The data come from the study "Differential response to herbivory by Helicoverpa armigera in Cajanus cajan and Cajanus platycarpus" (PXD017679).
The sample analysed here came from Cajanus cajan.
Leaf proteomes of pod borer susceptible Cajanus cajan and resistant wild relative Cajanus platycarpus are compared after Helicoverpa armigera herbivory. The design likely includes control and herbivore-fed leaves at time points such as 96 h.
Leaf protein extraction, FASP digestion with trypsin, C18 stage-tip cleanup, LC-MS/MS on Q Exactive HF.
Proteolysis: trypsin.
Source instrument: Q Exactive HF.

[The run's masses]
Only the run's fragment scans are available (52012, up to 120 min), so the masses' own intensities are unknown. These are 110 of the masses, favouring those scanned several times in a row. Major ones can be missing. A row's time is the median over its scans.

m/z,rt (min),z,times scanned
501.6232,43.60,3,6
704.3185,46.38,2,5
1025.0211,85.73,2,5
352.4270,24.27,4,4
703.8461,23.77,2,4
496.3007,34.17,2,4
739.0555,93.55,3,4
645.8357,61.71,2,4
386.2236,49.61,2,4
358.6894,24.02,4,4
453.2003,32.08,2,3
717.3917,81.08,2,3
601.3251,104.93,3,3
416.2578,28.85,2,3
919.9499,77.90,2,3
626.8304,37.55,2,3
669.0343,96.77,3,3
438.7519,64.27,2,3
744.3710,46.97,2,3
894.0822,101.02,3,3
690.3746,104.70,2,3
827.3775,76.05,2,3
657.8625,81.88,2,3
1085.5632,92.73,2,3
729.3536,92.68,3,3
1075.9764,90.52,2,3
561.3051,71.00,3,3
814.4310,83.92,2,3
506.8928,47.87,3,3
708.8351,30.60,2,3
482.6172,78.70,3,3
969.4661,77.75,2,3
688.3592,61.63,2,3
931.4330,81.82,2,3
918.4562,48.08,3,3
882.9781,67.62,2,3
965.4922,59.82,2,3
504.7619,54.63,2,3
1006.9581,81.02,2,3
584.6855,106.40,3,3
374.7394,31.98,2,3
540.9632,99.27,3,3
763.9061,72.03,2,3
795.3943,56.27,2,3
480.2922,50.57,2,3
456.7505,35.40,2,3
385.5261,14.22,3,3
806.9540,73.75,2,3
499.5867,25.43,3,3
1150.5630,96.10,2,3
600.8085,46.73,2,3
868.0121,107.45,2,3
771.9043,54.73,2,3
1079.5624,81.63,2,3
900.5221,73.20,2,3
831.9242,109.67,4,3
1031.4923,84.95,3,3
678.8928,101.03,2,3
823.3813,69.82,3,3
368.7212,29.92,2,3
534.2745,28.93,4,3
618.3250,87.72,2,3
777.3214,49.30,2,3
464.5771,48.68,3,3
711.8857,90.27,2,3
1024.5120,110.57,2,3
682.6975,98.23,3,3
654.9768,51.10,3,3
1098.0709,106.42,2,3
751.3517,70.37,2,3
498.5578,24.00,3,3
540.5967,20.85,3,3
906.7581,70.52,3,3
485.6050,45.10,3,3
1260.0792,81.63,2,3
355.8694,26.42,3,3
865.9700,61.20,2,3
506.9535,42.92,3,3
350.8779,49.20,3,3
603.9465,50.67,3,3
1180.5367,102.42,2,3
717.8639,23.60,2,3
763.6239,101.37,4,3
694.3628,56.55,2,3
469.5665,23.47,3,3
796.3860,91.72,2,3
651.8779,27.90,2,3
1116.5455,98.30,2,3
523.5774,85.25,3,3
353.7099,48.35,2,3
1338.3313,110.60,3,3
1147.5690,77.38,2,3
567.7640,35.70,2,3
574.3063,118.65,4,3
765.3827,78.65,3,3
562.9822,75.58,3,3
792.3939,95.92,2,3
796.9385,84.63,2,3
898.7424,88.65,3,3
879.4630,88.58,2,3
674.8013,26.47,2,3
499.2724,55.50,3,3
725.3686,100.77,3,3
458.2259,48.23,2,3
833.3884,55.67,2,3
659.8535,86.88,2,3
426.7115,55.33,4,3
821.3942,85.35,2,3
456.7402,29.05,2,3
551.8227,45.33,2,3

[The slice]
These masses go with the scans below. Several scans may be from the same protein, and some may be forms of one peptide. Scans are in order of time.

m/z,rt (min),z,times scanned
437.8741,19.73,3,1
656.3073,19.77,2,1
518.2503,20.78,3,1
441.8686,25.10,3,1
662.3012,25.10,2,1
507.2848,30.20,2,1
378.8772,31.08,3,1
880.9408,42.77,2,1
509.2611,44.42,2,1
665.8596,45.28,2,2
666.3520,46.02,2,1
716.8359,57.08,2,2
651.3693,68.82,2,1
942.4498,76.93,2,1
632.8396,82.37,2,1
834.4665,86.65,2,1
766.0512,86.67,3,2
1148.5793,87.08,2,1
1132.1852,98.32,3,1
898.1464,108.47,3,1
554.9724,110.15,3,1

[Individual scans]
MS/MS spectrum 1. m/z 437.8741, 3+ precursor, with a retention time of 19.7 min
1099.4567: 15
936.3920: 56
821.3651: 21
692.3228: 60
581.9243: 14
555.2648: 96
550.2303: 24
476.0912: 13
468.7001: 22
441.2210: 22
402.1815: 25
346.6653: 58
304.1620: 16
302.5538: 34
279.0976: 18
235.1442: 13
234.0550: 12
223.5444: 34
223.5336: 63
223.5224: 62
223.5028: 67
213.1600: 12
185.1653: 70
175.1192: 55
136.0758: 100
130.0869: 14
Fragment annotation:
immonium Y: 136.0758
y1: 175.1192
a2: 185.1653
b2: 213.1600
int(YD): 279.0976
y2: 304.1620
y5²⁺: 346.6653
y6-H2O²⁺: 402.1815
y3: 441.2210
y7²⁺: 468.7001
y8²⁺: 550.2303
y4: 555.2648
y5: 692.3228
y6: 821.3651
y7: 936.3920
y8: 1099.4567
Best match: IVYDEHNHER
Probability correct: 0.99
From: Cytochrome b-c1 complex subunit Rieske, mitochondrial (KK1_021495, A0A151TLE7)

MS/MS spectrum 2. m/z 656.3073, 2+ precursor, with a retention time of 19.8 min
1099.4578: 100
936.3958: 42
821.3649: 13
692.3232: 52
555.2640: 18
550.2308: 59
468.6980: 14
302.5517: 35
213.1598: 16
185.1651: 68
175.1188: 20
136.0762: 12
The same neutral mass as scan 1, in a different charge state and at about the same time. The peaks in common include that scan's y1, y4, y5, y6, y7, y7²⁺, y8 and y8²⁺.
Fragment annotation:
immonium Y: 136.0762
y1: 175.1188
a2: 185.1651
b2: 213.1598
y7²⁺: 468.6980
y8²⁺: 550.2308
y4: 555.2640
y5: 692.3232
y6: 821.3649
y7: 936.3958
y8: 1099.4578
Best match: IVYDEHNHER
Probability correct: 0.99
From: Cytochrome b-c1 complex subunit Rieske, mitochondrial (KK1_021495, A0A151TLE7)

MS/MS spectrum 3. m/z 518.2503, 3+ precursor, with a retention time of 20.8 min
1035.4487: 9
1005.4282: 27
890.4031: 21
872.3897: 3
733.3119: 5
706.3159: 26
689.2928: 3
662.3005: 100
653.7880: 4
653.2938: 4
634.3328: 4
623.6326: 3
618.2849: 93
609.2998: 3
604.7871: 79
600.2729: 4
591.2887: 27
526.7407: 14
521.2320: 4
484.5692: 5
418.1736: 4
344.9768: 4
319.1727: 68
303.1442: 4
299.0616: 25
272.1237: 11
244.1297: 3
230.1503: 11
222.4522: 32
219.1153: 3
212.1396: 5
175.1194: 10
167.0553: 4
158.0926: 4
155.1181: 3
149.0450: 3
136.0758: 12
Fragment annotation:
immonium Y: 136.0758
y1-NH3: 158.0926
y1: 175.1194
b2-H2O: 212.1396
b2: 230.1503
int(KD): 244.1297
int(DGV): 272.1237
y3: 319.1727
y13³⁺: 484.5692
y5: 521.2320
y9²⁺: 526.7407
y6-H2O: 600.2729
y11²⁺: 604.7871
y6: 618.2849
y12-H2O²⁺: 653.2938
y12-NH3²⁺: 653.7880
y12²⁺: 662.3005
y7: 733.3119
y8-NH3: 872.3897
y9-NH3: 1035.4487
Best match: TKDGVYRDPSDSGR
Probability correct: 0.99
From: Xylulose kinase (KK1_009332, A0A151TSY0)

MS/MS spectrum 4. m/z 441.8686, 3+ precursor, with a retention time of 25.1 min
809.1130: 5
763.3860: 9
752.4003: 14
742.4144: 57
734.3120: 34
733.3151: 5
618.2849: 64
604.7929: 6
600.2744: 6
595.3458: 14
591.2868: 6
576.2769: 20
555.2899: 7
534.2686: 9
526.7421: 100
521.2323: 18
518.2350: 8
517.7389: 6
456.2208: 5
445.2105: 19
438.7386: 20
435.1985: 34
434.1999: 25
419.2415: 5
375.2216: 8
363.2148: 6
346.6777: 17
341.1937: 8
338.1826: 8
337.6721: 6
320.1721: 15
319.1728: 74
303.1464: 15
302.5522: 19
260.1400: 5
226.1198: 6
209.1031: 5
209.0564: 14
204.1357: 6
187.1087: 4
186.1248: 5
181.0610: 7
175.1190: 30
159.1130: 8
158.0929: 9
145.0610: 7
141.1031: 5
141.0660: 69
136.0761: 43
Against scan 3, the neutral mass is about 229.15 Da lighter. Shared peaks include scan 3's y1, y3, y5, y6, y7, y9²⁺ and y11²⁺.
Fragment annotation:
immonium Y: 136.0761
a2: 145.0610
y1-NH3: 158.0929
y1: 175.1190
y3: 319.1728
int(YR): 320.1721
int(VYR): 419.2415
y4: 434.1999
int(YRD): 435.1985
y8²⁺: 445.2105
int(RDPS): 456.2208
y9-H2O²⁺: 517.7389
y5: 521.2323
y9²⁺: 526.7421
int(VYRD): 534.2686
y10²⁺: 576.2769
b5: 591.2868
y6-H2O: 600.2744
y11²⁺: 604.7929
y6: 618.2849
y7: 733.3151
Best match: DGVYRDPSDSGR
Probability correct: 0.99
From: Xylulose kinase (KK1_009332, A0A151TSY0)

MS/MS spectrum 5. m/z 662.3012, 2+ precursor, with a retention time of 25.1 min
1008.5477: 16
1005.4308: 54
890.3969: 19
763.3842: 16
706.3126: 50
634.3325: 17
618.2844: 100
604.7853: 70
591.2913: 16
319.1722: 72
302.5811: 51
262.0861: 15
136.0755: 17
Same neutral mass as scan 4, at another charge and at about the same time. The peaks in common include that scan's b5, y3, y6 and y11²⁺.
Fragment annotation:
immonium Y: 136.0755
y3: 319.1722
b5: 591.2913
y11²⁺: 604.7853
y6: 618.2844
b6: 706.3126
b8: 890.3969
b9: 1005.4308
Best match: DGVYRDPSDSGR
Probability correct: 0.90
From: Xylulose kinase (KK1_009332, A0A151TSY0)

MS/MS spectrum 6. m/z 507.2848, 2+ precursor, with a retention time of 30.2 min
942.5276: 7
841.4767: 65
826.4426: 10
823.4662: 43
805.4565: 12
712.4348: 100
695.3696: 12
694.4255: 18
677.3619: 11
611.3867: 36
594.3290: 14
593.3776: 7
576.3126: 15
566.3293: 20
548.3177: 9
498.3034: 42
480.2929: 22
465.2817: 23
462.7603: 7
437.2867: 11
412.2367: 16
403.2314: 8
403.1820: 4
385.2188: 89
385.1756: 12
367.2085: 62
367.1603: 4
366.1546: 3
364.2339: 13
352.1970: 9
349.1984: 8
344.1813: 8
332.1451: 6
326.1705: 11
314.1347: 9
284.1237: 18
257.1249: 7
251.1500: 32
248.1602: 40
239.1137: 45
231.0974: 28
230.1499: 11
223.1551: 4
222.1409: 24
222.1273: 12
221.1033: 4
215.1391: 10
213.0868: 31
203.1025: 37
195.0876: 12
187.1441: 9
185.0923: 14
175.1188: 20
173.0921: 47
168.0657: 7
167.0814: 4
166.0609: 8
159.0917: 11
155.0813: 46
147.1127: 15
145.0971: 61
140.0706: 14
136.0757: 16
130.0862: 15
Fragment annotation:
y1-NH3: 130.0862
a2: 145.0971
y1: 147.1127
b2-H2O: 155.0813
b2: 173.0921
int(TL-CO): 187.1441
int(TE-CO): 203.1025
int(TE-H2O): 213.0868
int(TL): 215.1391
int(HT-H2O): 221.1033
int(IH-CO): 223.1551
y2-H2O: 230.1499
int(TE): 231.0974
int(HT): 239.1137
y2: 248.1602
int(IH): 251.1500
b3-H2O: 284.1237
int(TET-H2O): 314.1347
int(ETL-H2O): 326.1705
int(TET): 332.1451
int(ETL): 344.1813
int(IHT): 352.1970
int(LIH): 364.2339
y3-H2O: 367.2085
b4-H2O: 385.1756
y3: 385.2188
b4: 403.1820
y7-H2O²⁺: 412.2367
y8-H2O²⁺: 462.7603
int(TLIH): 465.2817
y4-H2O: 480.2929
y4: 498.3034
y5-H2O: 593.3776
y5: 611.3867
y6-H2O: 694.4255
y6: 712.4348
y7-H2O: 823.4662
y7: 841.4767
y8: 942.5276
Best match: ATETLIHTK
Probability correct: 0.99
From: Cytochrome b-c1 complex subunit Rieske, mitochondrial (KK1_021495, A0A151TLE7)

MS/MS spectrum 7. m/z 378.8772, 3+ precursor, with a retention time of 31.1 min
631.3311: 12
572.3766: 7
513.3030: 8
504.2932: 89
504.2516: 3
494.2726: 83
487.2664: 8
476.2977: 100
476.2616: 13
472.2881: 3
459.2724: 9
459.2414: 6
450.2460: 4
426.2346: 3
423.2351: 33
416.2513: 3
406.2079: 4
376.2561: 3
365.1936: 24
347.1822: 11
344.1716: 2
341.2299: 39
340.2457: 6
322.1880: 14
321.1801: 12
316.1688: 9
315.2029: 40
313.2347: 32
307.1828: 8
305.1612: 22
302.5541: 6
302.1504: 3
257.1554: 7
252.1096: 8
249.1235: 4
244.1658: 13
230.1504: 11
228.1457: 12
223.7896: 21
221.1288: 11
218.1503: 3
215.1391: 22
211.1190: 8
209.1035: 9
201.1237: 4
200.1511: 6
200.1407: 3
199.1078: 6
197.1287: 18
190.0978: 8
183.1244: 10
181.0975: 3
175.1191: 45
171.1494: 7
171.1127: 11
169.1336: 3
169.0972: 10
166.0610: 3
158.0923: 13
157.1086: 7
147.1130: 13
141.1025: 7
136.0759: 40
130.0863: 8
Fragment annotation:
immonium Y: 136.0759
y1-H2O: 157.1086
y1-NH3: 158.0923
y1: 175.1191
a2: 200.1511
int(HA): 209.1035
b2-NH3: 211.1190
int(TF-CO): 221.1288
b2: 228.1457
int(TF): 249.1235
y2-NH3: 305.1612
a3: 313.2347
y5²⁺: 316.1688
b5²⁺: 321.1801
y2: 322.1880
b3: 341.2299
y3-NH3: 406.2079
y3: 423.2351
y4-H2O: 476.2616
a4: 476.2977
b4-NH3: 487.2664
y4: 494.2726
b4: 504.2932
y5: 631.3311
Best match: RAIYHATFR
Probability correct: 0.99
From: Proteasome subunit beta (KK1_008769, A0A151TRD5)

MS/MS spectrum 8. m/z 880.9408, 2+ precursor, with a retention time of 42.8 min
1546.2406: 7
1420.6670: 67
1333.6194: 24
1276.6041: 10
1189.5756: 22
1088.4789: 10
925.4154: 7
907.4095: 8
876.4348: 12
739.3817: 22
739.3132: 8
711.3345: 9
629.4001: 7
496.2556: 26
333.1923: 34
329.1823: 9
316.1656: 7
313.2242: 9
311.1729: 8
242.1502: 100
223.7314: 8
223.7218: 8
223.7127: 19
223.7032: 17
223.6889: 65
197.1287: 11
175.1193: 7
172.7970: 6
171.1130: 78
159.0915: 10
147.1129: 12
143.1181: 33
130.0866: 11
Fragment annotation:
y1-NH3: 130.0866
a2: 143.1181
y1: 147.1129
immonium W: 159.0915
b2: 171.1130
b3: 242.1502
y2-NH3: 316.1656
int(AAVS): 329.1823
y2: 333.1923
y3: 496.2556
y6: 739.3817
y7: 876.4348
y10: 1189.5756
y11: 1276.6041
y12: 1333.6194
y13: 1420.6670
Best match: VAAVSGSGQQHGSVYWK
Probability correct: 0.99
From: Xylulose kinase (KK1_009332, A0A151TSY0)

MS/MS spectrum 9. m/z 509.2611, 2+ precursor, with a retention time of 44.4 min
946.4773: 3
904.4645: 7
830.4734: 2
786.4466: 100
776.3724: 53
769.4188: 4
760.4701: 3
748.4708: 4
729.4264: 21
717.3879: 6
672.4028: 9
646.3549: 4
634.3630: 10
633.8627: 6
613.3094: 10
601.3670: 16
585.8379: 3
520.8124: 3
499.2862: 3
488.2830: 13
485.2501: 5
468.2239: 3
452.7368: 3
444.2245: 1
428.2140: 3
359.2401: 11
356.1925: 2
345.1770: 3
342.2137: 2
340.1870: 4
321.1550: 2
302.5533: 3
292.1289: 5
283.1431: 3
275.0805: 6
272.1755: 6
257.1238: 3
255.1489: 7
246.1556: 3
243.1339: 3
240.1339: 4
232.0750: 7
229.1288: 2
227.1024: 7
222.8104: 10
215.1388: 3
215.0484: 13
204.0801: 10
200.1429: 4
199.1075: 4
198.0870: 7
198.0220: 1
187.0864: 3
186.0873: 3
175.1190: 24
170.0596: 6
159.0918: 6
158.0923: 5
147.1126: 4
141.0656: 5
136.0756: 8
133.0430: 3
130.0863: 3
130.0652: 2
Fragment annotation:
immonium C(cam): 133.0430
y1-NH3: 158.0923
y1: 175.1190
int(GGA): 186.0873
a2: 204.0801
int(LE-CO): 215.1388
y2-NH3: 229.1288
b2: 232.0750
int(LE): 243.1339
y2: 246.1556
int(C[Carbamidomethyl]GG): 275.0805
y3-NH3: 342.2137
y3: 359.2401
y4: 488.2830
y5: 601.3670
y6: 672.4028
y7: 729.4264
y8-NH3: 769.4188
y8: 786.4466
y9: 946.4773
Best match: AC[Carbamidomethyl]GGALELAR
Probability correct: 0.99
From: Xylulose kinase (KK1_009332, A0A151TSY0)

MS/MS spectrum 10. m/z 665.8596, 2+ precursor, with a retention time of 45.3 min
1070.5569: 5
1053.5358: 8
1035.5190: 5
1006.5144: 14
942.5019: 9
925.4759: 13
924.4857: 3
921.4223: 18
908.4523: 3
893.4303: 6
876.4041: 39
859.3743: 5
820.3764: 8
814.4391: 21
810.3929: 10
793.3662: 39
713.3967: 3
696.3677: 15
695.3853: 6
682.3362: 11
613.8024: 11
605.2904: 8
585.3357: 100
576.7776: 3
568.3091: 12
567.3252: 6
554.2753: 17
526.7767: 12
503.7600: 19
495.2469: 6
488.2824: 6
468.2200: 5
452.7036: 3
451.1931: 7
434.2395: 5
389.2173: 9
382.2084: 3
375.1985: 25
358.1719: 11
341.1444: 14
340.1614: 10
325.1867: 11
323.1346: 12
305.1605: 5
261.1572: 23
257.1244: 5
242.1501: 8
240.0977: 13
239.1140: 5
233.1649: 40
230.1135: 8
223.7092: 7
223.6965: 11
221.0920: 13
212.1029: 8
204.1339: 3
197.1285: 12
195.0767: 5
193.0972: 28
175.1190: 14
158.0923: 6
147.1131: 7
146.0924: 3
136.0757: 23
Fragment annotation:
y1: 147.1131
y2: 204.1339
int(QT-H2O): 212.1029
int(QT): 230.1135
a2: 233.1649
int(LQ): 242.1501
int(QQ): 257.1244
b2: 261.1572
int(PLN): 325.1867
y4-NH3: 358.1719
y4: 375.1985
int(PLNG): 382.2084
b3: 389.2173
y5: 488.2824
y10-H2O²⁺: 526.7767
y6-NH3: 568.3091
y6: 585.3357
y7-NH3: 696.3677
y7: 713.3967
y8: 814.4391
y9-H2O: 924.4857
y9-NH3: 925.4759
y9: 942.5019
b9-NH3: 1053.5358
b9: 1070.5569
Best match: FLQQTQPLNGGK
Probability correct: 0.99
From: Xylulose kinase (KK1_009332, A0A151TSY0)

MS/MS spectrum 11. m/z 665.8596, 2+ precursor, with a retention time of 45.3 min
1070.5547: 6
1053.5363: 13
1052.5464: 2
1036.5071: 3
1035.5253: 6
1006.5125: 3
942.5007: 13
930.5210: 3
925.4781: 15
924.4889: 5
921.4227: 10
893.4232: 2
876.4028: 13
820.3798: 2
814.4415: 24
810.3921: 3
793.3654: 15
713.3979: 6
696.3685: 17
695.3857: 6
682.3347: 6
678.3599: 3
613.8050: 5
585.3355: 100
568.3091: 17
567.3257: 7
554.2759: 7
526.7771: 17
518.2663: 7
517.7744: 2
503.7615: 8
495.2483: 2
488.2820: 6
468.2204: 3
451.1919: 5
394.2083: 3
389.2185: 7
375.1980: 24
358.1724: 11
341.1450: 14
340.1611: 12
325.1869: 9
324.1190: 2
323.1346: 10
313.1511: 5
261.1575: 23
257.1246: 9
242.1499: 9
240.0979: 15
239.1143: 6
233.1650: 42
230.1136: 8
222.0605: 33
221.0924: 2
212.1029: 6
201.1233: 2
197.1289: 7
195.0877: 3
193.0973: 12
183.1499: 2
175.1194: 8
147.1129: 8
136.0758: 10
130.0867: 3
Same precursor as scan 10 and at about the same time. Recurring here: scan 10's b9, y1, y4, y5, y6, y7, y8 and y9.
Fragment annotation:
y1-NH3: 130.0867
y1: 147.1129
int(QT-H2O): 212.1029
int(QT): 230.1136
a2: 233.1650
int(LQ): 242.1499
int(QQ): 257.1246
b2: 261.1575
int(PLN): 325.1869
y4-NH3: 358.1724
y4: 375.1980
b3: 389.2185
y5: 488.2820
y10-H2O²⁺: 526.7771
y6-NH3: 568.3091
y6: 585.3355
y7-NH3: 696.3685
y7: 713.3979
y8: 814.4415
y9-H2O: 924.4889
y9-NH3: 925.4781
y9: 942.5007
b9-H2O: 1052.5464
b9-NH3: 1053.5363
b9: 1070.5547
Best match: FLQQTQPLNGGK
Probability correct: 0.99
From: Xylulose kinase (KK1_009332, A0A151TSY0)

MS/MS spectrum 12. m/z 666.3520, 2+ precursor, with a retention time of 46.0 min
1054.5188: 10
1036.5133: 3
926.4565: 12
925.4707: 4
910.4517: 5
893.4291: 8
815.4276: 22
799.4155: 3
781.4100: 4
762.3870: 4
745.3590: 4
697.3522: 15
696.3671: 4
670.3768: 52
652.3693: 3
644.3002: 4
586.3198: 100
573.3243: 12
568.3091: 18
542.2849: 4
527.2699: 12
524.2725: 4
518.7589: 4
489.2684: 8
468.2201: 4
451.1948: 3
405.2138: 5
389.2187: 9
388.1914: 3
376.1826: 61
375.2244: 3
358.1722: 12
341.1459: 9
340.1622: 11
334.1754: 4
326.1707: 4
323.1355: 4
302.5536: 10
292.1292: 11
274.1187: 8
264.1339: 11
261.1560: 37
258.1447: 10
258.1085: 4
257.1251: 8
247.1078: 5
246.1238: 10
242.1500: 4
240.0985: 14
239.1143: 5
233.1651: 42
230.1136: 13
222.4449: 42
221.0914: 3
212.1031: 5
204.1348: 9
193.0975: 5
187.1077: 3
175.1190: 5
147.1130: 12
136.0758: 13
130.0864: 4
Compared with scan 10, this peptide measures about 0.98 Da heavier. The peaks in common include that scan's b3, y1 and y2. Moved by the same mass: scan 10's y4 to 376.1826, y5 to 489.2684, y6 to 586.3198, y8 to 815.4276.
Fragment annotation:
y1-NH3: 130.0864
y1: 147.1130
y2-NH3: 187.1077
y2: 204.1348
int(QT-H2O): 212.1031
int(QT): 230.1136
a2: 233.1651
int(LQ): 242.1500
int(QQ): 257.1251
int(PLN[Deamidated]): 326.1707
y4-H2O: 358.1722
y4: 376.1826
b3: 389.2187
y5: 489.2684
y10-H2O²⁺: 527.2699
y6: 586.3198
y7-NH3: 697.3522
y8: 815.4276
y9-H2O: 925.4707
y9-NH3: 926.4565
b9-NH3: 1054.5188
Best match: FLQQTQPLN[Deamidated]GGK
Probability correct: 0.98
From: Xylulose kinase (KK1_009332, A0A151TSY0)

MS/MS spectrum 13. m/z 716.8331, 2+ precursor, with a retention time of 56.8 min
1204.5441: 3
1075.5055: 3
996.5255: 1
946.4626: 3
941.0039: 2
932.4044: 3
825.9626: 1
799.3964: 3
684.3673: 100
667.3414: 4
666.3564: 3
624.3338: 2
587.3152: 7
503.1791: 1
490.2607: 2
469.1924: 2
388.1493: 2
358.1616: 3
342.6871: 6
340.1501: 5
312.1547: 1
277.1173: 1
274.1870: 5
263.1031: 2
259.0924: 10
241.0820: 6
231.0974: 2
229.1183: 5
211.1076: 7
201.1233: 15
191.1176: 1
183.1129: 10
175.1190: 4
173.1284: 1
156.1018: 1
Fragment annotation:
y1: 175.1190
a2: 201.1233
b2-H2O: 211.1076
b2: 229.1183
int(EE-CO): 231.0974
int(EE-H2O): 241.0820
int(EE): 259.0924
int(FD): 263.1031
y2: 274.1870
int(EF): 277.1173
b3-H2O: 340.1501
y6²⁺: 342.6871
b3: 358.1616
b4-H2O: 469.1924
y4: 490.2607
y5: 587.3152
y6-H2O: 666.3564
y6-NH3: 667.3414
y6: 684.3673
y7: 799.3964
y8: 946.4626
y9: 1075.5055
y10: 1204.5441
Best match: EVEEFDPPSEVR
Probability correct: 0.99
From: Xylulose kinase (KK1_009332, A0A151TSY0)

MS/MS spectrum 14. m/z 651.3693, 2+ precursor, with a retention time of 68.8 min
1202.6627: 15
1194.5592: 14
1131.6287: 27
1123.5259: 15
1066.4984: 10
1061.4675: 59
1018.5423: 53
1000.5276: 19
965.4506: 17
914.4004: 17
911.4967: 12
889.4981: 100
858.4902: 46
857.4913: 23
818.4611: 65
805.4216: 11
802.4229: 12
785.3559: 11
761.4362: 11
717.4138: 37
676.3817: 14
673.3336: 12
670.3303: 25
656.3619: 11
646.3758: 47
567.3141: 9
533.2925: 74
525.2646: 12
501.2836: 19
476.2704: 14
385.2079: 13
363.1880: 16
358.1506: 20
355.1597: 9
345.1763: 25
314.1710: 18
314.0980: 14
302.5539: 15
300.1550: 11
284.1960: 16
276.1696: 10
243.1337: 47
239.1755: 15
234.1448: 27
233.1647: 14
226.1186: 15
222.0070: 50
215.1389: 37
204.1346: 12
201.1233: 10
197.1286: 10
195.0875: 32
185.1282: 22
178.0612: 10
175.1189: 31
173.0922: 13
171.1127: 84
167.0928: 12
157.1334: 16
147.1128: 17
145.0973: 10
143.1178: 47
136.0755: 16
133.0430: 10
Fragment annotation:
a2: 143.1178
int(AT-CO): 145.0973
y1: 147.1128
int(AL-CO): 157.1334
b2: 171.1127
int(AT): 173.0922
int(AL): 185.1282
int(LE-CO): 215.1389
y2: 234.1448
int(LE): 243.1337
b3: 284.1960
int(GLE): 300.1550
int(ALE): 314.1710
y3-H2O: 345.1763
y3: 363.1880
int(ALEA): 385.2079
y4: 476.2704
y5: 533.2925
b6-H2O: 567.3141
y6: 646.3758
b7: 656.3619
y7: 717.4138
y8: 818.4611
y9: 889.4981
y10-H2O: 1000.5276
y10: 1018.5423
y11: 1131.6287
y12: 1202.6627
Best match: VALEATAIGLESK
Probability correct: 0.99
From: Xylulose kinase (KK1_009332, A0A151TSY0)
Likely interfering peptide: GHYLNATAGTC[Carbamidomethyl]EEMIKR/3 at m/z 650.98, with y1 175.1189, b2 195.0875, b3 358.1506, y5 676.3817, y6 805.4216, y7 965.4506, y8 1066.4984, y9 1123.5259, y10 1194.5592

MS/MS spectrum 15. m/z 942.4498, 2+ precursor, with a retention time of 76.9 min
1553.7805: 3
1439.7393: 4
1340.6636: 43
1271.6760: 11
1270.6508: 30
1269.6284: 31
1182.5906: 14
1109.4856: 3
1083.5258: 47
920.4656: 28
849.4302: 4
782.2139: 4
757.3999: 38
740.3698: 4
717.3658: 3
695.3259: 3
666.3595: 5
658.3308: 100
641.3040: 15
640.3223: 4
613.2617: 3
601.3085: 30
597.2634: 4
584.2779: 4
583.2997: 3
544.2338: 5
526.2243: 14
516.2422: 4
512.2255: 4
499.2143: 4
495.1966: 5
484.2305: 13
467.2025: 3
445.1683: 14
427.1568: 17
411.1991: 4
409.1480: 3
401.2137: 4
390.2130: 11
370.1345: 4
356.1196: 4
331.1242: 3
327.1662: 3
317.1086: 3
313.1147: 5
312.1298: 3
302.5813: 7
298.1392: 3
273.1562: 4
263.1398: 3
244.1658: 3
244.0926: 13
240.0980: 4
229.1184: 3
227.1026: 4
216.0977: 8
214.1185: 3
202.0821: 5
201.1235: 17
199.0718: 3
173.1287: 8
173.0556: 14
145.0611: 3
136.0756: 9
Fragment annotation:
immonium Y: 136.0756
a2: 145.0611
b2: 173.0556
int(SGG): 202.0821
int(GGV): 214.1185
a3: 216.0977
b3: 244.0926
int(VY): 263.1398
b4-H2O: 313.1147
b4: 331.1242
b5-H2O: 370.1345
y3: 390.2130
b6-H2O: 427.1568
b6: 445.1683
a7: 516.2422
b7-H2O: 526.2243
b7: 544.2338
y5-NH3: 584.2779
b8-H2O: 597.2634
y5: 601.3085
y6-NH3: 641.3040
y6: 658.3308
y7-NH3: 740.3698
y7: 757.3999
y8: 920.4656
y9: 1083.5258
b12-H2O: 1109.4856
y10: 1182.5906
y11: 1269.6284
y12: 1340.6636
y13: 1439.7393
y15: 1553.7805
Best match: DGASGGVASVYYVGPNGWK
Probability correct: 0.99
From: Proteasome subunit beta (KK1_008769, A0A151TRD5)

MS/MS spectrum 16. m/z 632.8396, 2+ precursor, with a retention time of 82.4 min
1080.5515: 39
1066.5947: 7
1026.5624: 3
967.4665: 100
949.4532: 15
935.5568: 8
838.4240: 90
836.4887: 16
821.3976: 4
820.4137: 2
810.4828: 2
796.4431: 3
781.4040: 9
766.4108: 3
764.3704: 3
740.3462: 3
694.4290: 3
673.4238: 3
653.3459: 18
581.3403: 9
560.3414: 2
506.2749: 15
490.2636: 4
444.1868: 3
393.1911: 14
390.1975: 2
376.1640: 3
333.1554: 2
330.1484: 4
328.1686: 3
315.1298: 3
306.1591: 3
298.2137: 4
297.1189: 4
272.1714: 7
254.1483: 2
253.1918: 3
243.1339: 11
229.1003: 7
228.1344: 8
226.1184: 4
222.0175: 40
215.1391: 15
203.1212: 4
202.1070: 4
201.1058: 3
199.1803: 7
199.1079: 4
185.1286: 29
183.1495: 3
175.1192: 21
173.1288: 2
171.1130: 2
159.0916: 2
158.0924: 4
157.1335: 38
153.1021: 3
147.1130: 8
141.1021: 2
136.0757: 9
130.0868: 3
Fragment annotation:
a2: 157.1335
y1-NH3: 158.0924
y1: 175.1192
b2: 185.1286
int(IE-CO): 215.1391
int(IE): 243.1339
int(EGQ-H2O): 297.1189
b3: 298.2137
y2: 306.1591
int(EGQ): 315.1298
int(GQF): 333.1554
y3-NH3: 376.1640
y3: 393.1911
y4: 506.2749
y5: 653.3459
y6-NH3: 764.3704
y6: 781.4040
y7-H2O: 820.4137
y7-NH3: 821.3976
y7: 838.4240
y8-H2O: 949.4532
y8: 967.4665
y9: 1080.5515
Best match: ALIEGQFLSMR
Probability correct: 0.99
From: Xylulose kinase (KK1_009332, A0A151TSY0)

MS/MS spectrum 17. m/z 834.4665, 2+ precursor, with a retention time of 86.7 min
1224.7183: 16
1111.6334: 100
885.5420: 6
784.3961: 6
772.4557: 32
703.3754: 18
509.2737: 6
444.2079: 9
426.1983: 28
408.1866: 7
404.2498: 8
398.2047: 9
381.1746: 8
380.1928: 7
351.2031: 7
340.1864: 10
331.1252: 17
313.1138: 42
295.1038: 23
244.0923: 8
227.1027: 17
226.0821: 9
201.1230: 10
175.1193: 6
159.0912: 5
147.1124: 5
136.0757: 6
Fragment annotation:
y1: 147.1124
int(SI): 201.1230
b2-H2O: 226.0821
int(PE): 227.1027
b2: 244.0923
b3-H2O: 313.1138
b3: 331.1252
int(IPE): 340.1864
y4: 404.2498
b4-H2O: 426.1983
b4: 444.2079
y8: 772.4557
y9: 885.5420
y11: 1111.6334
y12: 1224.7183
Best match: ENSIIPEIPATVSAVK
Probability correct: 0.99
From: Cytochrome b-c1 complex subunit Rieske, mitochondrial (KK1_021495, A0A151TLE7)

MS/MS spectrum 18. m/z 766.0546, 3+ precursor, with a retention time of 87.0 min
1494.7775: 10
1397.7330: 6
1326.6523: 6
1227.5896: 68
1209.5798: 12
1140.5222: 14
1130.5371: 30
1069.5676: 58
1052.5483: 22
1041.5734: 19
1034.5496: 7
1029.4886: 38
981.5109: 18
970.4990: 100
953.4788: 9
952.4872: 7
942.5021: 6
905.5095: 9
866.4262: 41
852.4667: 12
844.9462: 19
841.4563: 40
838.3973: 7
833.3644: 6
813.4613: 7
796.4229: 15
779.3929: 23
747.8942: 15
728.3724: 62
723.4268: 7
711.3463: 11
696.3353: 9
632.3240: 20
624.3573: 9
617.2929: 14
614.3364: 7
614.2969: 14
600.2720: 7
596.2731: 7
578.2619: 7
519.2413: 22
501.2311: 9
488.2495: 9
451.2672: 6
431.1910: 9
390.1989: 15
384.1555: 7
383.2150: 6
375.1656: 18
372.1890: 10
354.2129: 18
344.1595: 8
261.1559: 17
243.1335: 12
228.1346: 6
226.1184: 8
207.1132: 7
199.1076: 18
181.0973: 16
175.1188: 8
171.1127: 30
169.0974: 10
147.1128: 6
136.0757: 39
Fragment annotation:
immonium Y: 136.0757
y1: 147.1128
b2-NH3: 169.0974
int(PT-CO): 171.1127
int(PT-H2O): 181.0973
int(PT): 199.1076
int(GPA): 226.1184
int(NL): 228.1346
int(LE): 243.1335
y2: 261.1559
b4: 354.2129
y3-H2O: 372.1890
int(PYN): 375.1656
y3: 390.1989
b5: 451.2672
int(PYNL): 488.2495
y10²⁺: 614.2969
int(PYNLE): 617.2929
b7-NH3: 711.3463
b7: 728.3724
a8: 813.4613
b8: 841.4563
y7: 866.4262
a9: 942.5021
b9-H2O: 952.4872
b9-NH3: 953.4788
b9: 970.4990
y8: 1029.4886
a10: 1041.5734
b10-NH3: 1052.5483
b10: 1069.5676
y9: 1130.5371
y10-H2O: 1209.5798
y10: 1227.5896
y11: 1326.6523
Best match: KGPAPYNLEVPTYTFLDENK
Probability correct: 0.99
From: Cytochrome b-c1 complex subunit Rieske, mitochondrial (KK1_021495, A0A151TLE7)

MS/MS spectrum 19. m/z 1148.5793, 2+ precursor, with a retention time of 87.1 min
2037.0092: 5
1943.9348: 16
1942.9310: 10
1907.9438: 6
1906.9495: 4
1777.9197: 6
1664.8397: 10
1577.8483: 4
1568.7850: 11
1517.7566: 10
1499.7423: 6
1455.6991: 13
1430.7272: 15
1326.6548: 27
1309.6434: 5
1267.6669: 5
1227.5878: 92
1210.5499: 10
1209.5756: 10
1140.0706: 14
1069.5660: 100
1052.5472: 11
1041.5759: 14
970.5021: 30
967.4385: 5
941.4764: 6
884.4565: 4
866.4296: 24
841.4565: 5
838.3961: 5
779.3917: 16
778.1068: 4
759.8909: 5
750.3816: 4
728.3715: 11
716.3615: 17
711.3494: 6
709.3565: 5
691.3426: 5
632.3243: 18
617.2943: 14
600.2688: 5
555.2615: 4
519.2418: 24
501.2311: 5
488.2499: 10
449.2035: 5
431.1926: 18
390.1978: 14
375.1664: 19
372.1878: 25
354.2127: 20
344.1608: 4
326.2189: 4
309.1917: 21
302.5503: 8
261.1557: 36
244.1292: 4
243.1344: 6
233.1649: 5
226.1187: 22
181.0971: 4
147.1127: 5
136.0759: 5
Same neutral mass as scan 18, at another charge and at about the same time. Recurring here: scan 18's b9, b10, y1, y2, y3, y7, y10 and y11.
Fragment annotation:
immonium Y: 136.0759
y1: 147.1127
int(GPA): 226.1187
int(LE): 243.1344
y2-NH3: 244.1292
y2: 261.1557
a4: 326.2189
b4: 354.2127
y3-H2O: 372.1878
int(PYN): 375.1664
y3: 390.1978
int(PYNL): 488.2499
int(PYNLE): 617.2943
b7-NH3: 711.3494
int(PYNLEV): 716.3615
b7: 728.3715
b8: 841.4565
y7: 866.4296
b9: 970.5021
a10: 1041.5759
b10-NH3: 1052.5472
b10: 1069.5660
precursor-NH3²⁺: 1140.0706
y10-H2O: 1209.5756
y10: 1227.5878
b12: 1267.6669
y11: 1326.6548
b13: 1430.7272
y12: 1455.6991
y13: 1568.7850
b17: 1906.9495
b17 iso1: 1907.9438
y16: 1942.9310
y16 iso1: 1943.9348
Best match: KGPAPYNLEVPTYTFLDENK
Probability correct: 0.99
From: Cytochrome b-c1 complex subunit Rieske, mitochondrial (KK1_021495, A0A151TLE7)

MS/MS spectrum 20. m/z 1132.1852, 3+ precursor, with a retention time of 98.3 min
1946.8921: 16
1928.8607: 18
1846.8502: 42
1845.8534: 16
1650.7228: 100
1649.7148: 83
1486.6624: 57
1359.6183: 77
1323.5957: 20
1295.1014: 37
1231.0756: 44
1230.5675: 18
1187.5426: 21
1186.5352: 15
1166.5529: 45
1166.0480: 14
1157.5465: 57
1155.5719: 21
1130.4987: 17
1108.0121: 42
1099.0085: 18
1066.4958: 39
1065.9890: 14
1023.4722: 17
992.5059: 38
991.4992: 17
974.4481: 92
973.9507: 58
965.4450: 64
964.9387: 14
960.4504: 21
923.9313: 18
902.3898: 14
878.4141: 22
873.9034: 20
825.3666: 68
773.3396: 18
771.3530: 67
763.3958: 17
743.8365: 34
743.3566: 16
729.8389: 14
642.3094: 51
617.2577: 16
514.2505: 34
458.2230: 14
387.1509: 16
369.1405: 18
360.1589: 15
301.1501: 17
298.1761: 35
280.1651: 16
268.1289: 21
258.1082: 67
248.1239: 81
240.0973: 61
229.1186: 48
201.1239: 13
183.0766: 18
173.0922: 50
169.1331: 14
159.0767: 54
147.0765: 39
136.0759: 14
Fragment annotation:
immonium Y: 136.0759
y2: 147.0765
b2: 201.1239
y3: 248.1239
int(PVT-H2O): 280.1651
int(PVT): 298.1761
y4-H2O: 301.1501
int(EMV): 360.1589
int(EQE-H2O): 369.1405
int(EQE): 387.1509
int(TVEQ): 458.2230
int(PSTVE): 514.2505
int(PSTVEQ): 642.3094
b13²⁺: 743.8365
b8: 773.3396
b14²⁺: 825.3666
b15²⁺: 873.9034
b17-H2O²⁺: 964.9387
b17²⁺: 973.9507
b17²⁺ iso1: 974.4481
b10: 1023.4722
b19²⁺: 1065.9890
b21²⁺: 1166.0480
b11: 1186.5352
b11 iso1: 1187.5426
b22²⁺: 1230.5675
b22²⁺ iso1: 1231.0756
b12: 1323.5957
b13: 1486.6624
b14: 1649.7148
b14 iso1: 1650.7228
b16: 1845.8534
b17-H2O: 1928.8607
b17: 1946.8921
Best match: LSGDDVGELHYHYYPVTPSTVEQEMVEATGA
Probability correct: 0.99
From: Proteasome subunit beta (KK1_008769, A0A151TRD5)

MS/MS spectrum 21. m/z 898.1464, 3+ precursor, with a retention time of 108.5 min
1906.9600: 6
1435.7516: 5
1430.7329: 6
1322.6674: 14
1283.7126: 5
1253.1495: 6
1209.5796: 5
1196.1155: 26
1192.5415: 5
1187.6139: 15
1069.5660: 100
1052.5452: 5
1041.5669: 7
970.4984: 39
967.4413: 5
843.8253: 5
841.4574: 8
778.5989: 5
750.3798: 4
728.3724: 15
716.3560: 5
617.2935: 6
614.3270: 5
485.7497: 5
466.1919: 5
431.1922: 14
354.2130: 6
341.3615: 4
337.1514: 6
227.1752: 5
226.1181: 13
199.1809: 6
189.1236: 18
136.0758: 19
Relative to scan 19, this peptide measures about 396.27 Da heavier. Recurring here: that scan's b4, b7, b8, b9, b10, b13 and b17.
Fragment annotation:
immonium Y: 136.0758
y2: 189.1236
int(LL-CO): 199.1809
int(GPA): 226.1181
int(LL): 227.1752
b4: 354.2130
b9²⁺: 485.7497
b6: 614.3270
int(PYNLE): 617.2935
int(PYNLEV): 716.3560
b7: 728.3724
b8: 841.4574
b9: 970.4984
a10: 1041.5669
b10-NH3: 1052.5452
b10: 1069.5660
b21²⁺: 1196.1155
b13: 1430.7329
b17: 1906.9600
Best match: KGPAPYNLEVPTYTFLDENKLLIG
Probability correct: 0.90
From: Cytochrome b-c1 complex subunit Rieske, mitochondrial (KK1_021495, A0A151TLE7)

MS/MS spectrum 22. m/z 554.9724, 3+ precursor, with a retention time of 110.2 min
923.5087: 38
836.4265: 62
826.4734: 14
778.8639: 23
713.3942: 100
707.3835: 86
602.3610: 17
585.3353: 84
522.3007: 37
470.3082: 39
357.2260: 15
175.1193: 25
Fragment annotation:
y1: 175.1193
b3: 357.2260
b4: 470.3082
y4: 522.3007
b5: 585.3353
y6: 707.3835
b6: 713.3942
b7: 826.4734
y7: 836.4265
Best match: RSLLDQLENAFSIR with an M+1 precursor
Probability correct: 0.99
From: Xylulose kinase (KK1_009332, A0A151TSY0)

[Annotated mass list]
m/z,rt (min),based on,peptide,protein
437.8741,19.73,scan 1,IVYDEHNHER,"Cytochrome b-c1 complex subunit Rieske, mitochondrial (A0A151TLE7)"
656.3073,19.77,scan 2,IVYDEHNHER,"Cytochrome b-c1 complex subunit Rieske, mitochondrial (A0A151TLE7)"
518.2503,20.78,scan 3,TKDGVYRDPSDSGR,Xylulose kinase (A0A151TSY0)
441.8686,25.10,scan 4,DGVYRDPSDSGR,Xylulose kinase (A0A151TSY0)
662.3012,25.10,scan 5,DGVYRDPSDSGR,Xylulose kinase (A0A151TSY0)
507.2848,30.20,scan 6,ATETLIHTK,"Cytochrome b-c1 complex subunit Rieske, mitochondrial (A0A151TLE7)"
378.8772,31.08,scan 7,RAIYHATFR,Proteasome subunit beta (A0A151TRD5)
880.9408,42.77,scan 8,VAAVSGSGQQHGSVYWK,Xylulose kinase (A0A151TSY0)
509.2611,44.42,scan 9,AC[Carbamidomethyl]GGALELAR,Xylulose kinase (A0A151TSY0)
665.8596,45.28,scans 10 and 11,FLQQTQPLNGGK,Xylulose kinase (A0A151TSY0)
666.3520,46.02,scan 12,FLQQTQPLN[Deamidated]GGK,Xylulose kinase (A0A151TSY0)
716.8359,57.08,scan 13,EVEEFDPPSEVR,Xylulose kinase (A0A151TSY0)
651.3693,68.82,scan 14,VALEATAIGLESK,Xylulose kinase (A0A151TSY0)
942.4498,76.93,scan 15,DGASGGVASVYYVGPNGWK,Proteasome subunit beta (A0A151TRD5)
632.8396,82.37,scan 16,ALIEGQFLSMR,Xylulose kinase (A0A151TSY0)
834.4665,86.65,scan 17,ENSIIPEIPATVSAVK,"Cytochrome b-c1 complex subunit Rieske, mitochondrial (A0A151TLE7)"
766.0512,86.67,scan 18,KGPAPYNLEVPTYTFLDENK,"Cytochrome b-c1 complex subunit Rieske, mitochondrial (A0A151TLE7)"
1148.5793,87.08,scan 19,KGPAPYNLEVPTYTFLDENK,"Cytochrome b-c1 complex subunit Rieske, mitochondrial (A0A151TLE7)"
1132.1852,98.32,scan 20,LSGDDVGELHYHYYPVTPSTVEQEMVEATGA,Proteasome subunit beta (A0A151TRD5)
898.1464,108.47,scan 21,KGPAPYNLEVPTYTFLDENKLLIG,"Cytochrome b-c1 complex subunit Rieske, mitochondrial (A0A151TLE7)"
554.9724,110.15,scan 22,RSLLDQLENAFSIR with an M+1 precursor,Xylulose kinase (A0A151TSY0)

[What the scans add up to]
- Scans 1, 2, 6, 17, 18, 19 and 21: 5 peptides of Cytochrome b-c1 complex subunit Rieske, mitochondrial (KK1_021495, A0A151TLE7). These scans cover residues 58-82, 88-97 and 246-269 of its 269 residues.
- Scans 3, 4, 5, 8, 9, 10, 11, 12, 13, 14, 16 and 22: 9 peptides of Xylulose kinase (KK1_009332, A0A151TSY0). These scans cover residues 50-63, 92-108, 122-135, 155-164, 235-247, 365-376 and 413-435 of its 557 residues.
- Scans 7, 15 and 20: 3 peptides of Proteasome subunit beta (KK1_008769, A0A151TRD5). These scans cover residues 213-240 and 242-272 of its 272 residues.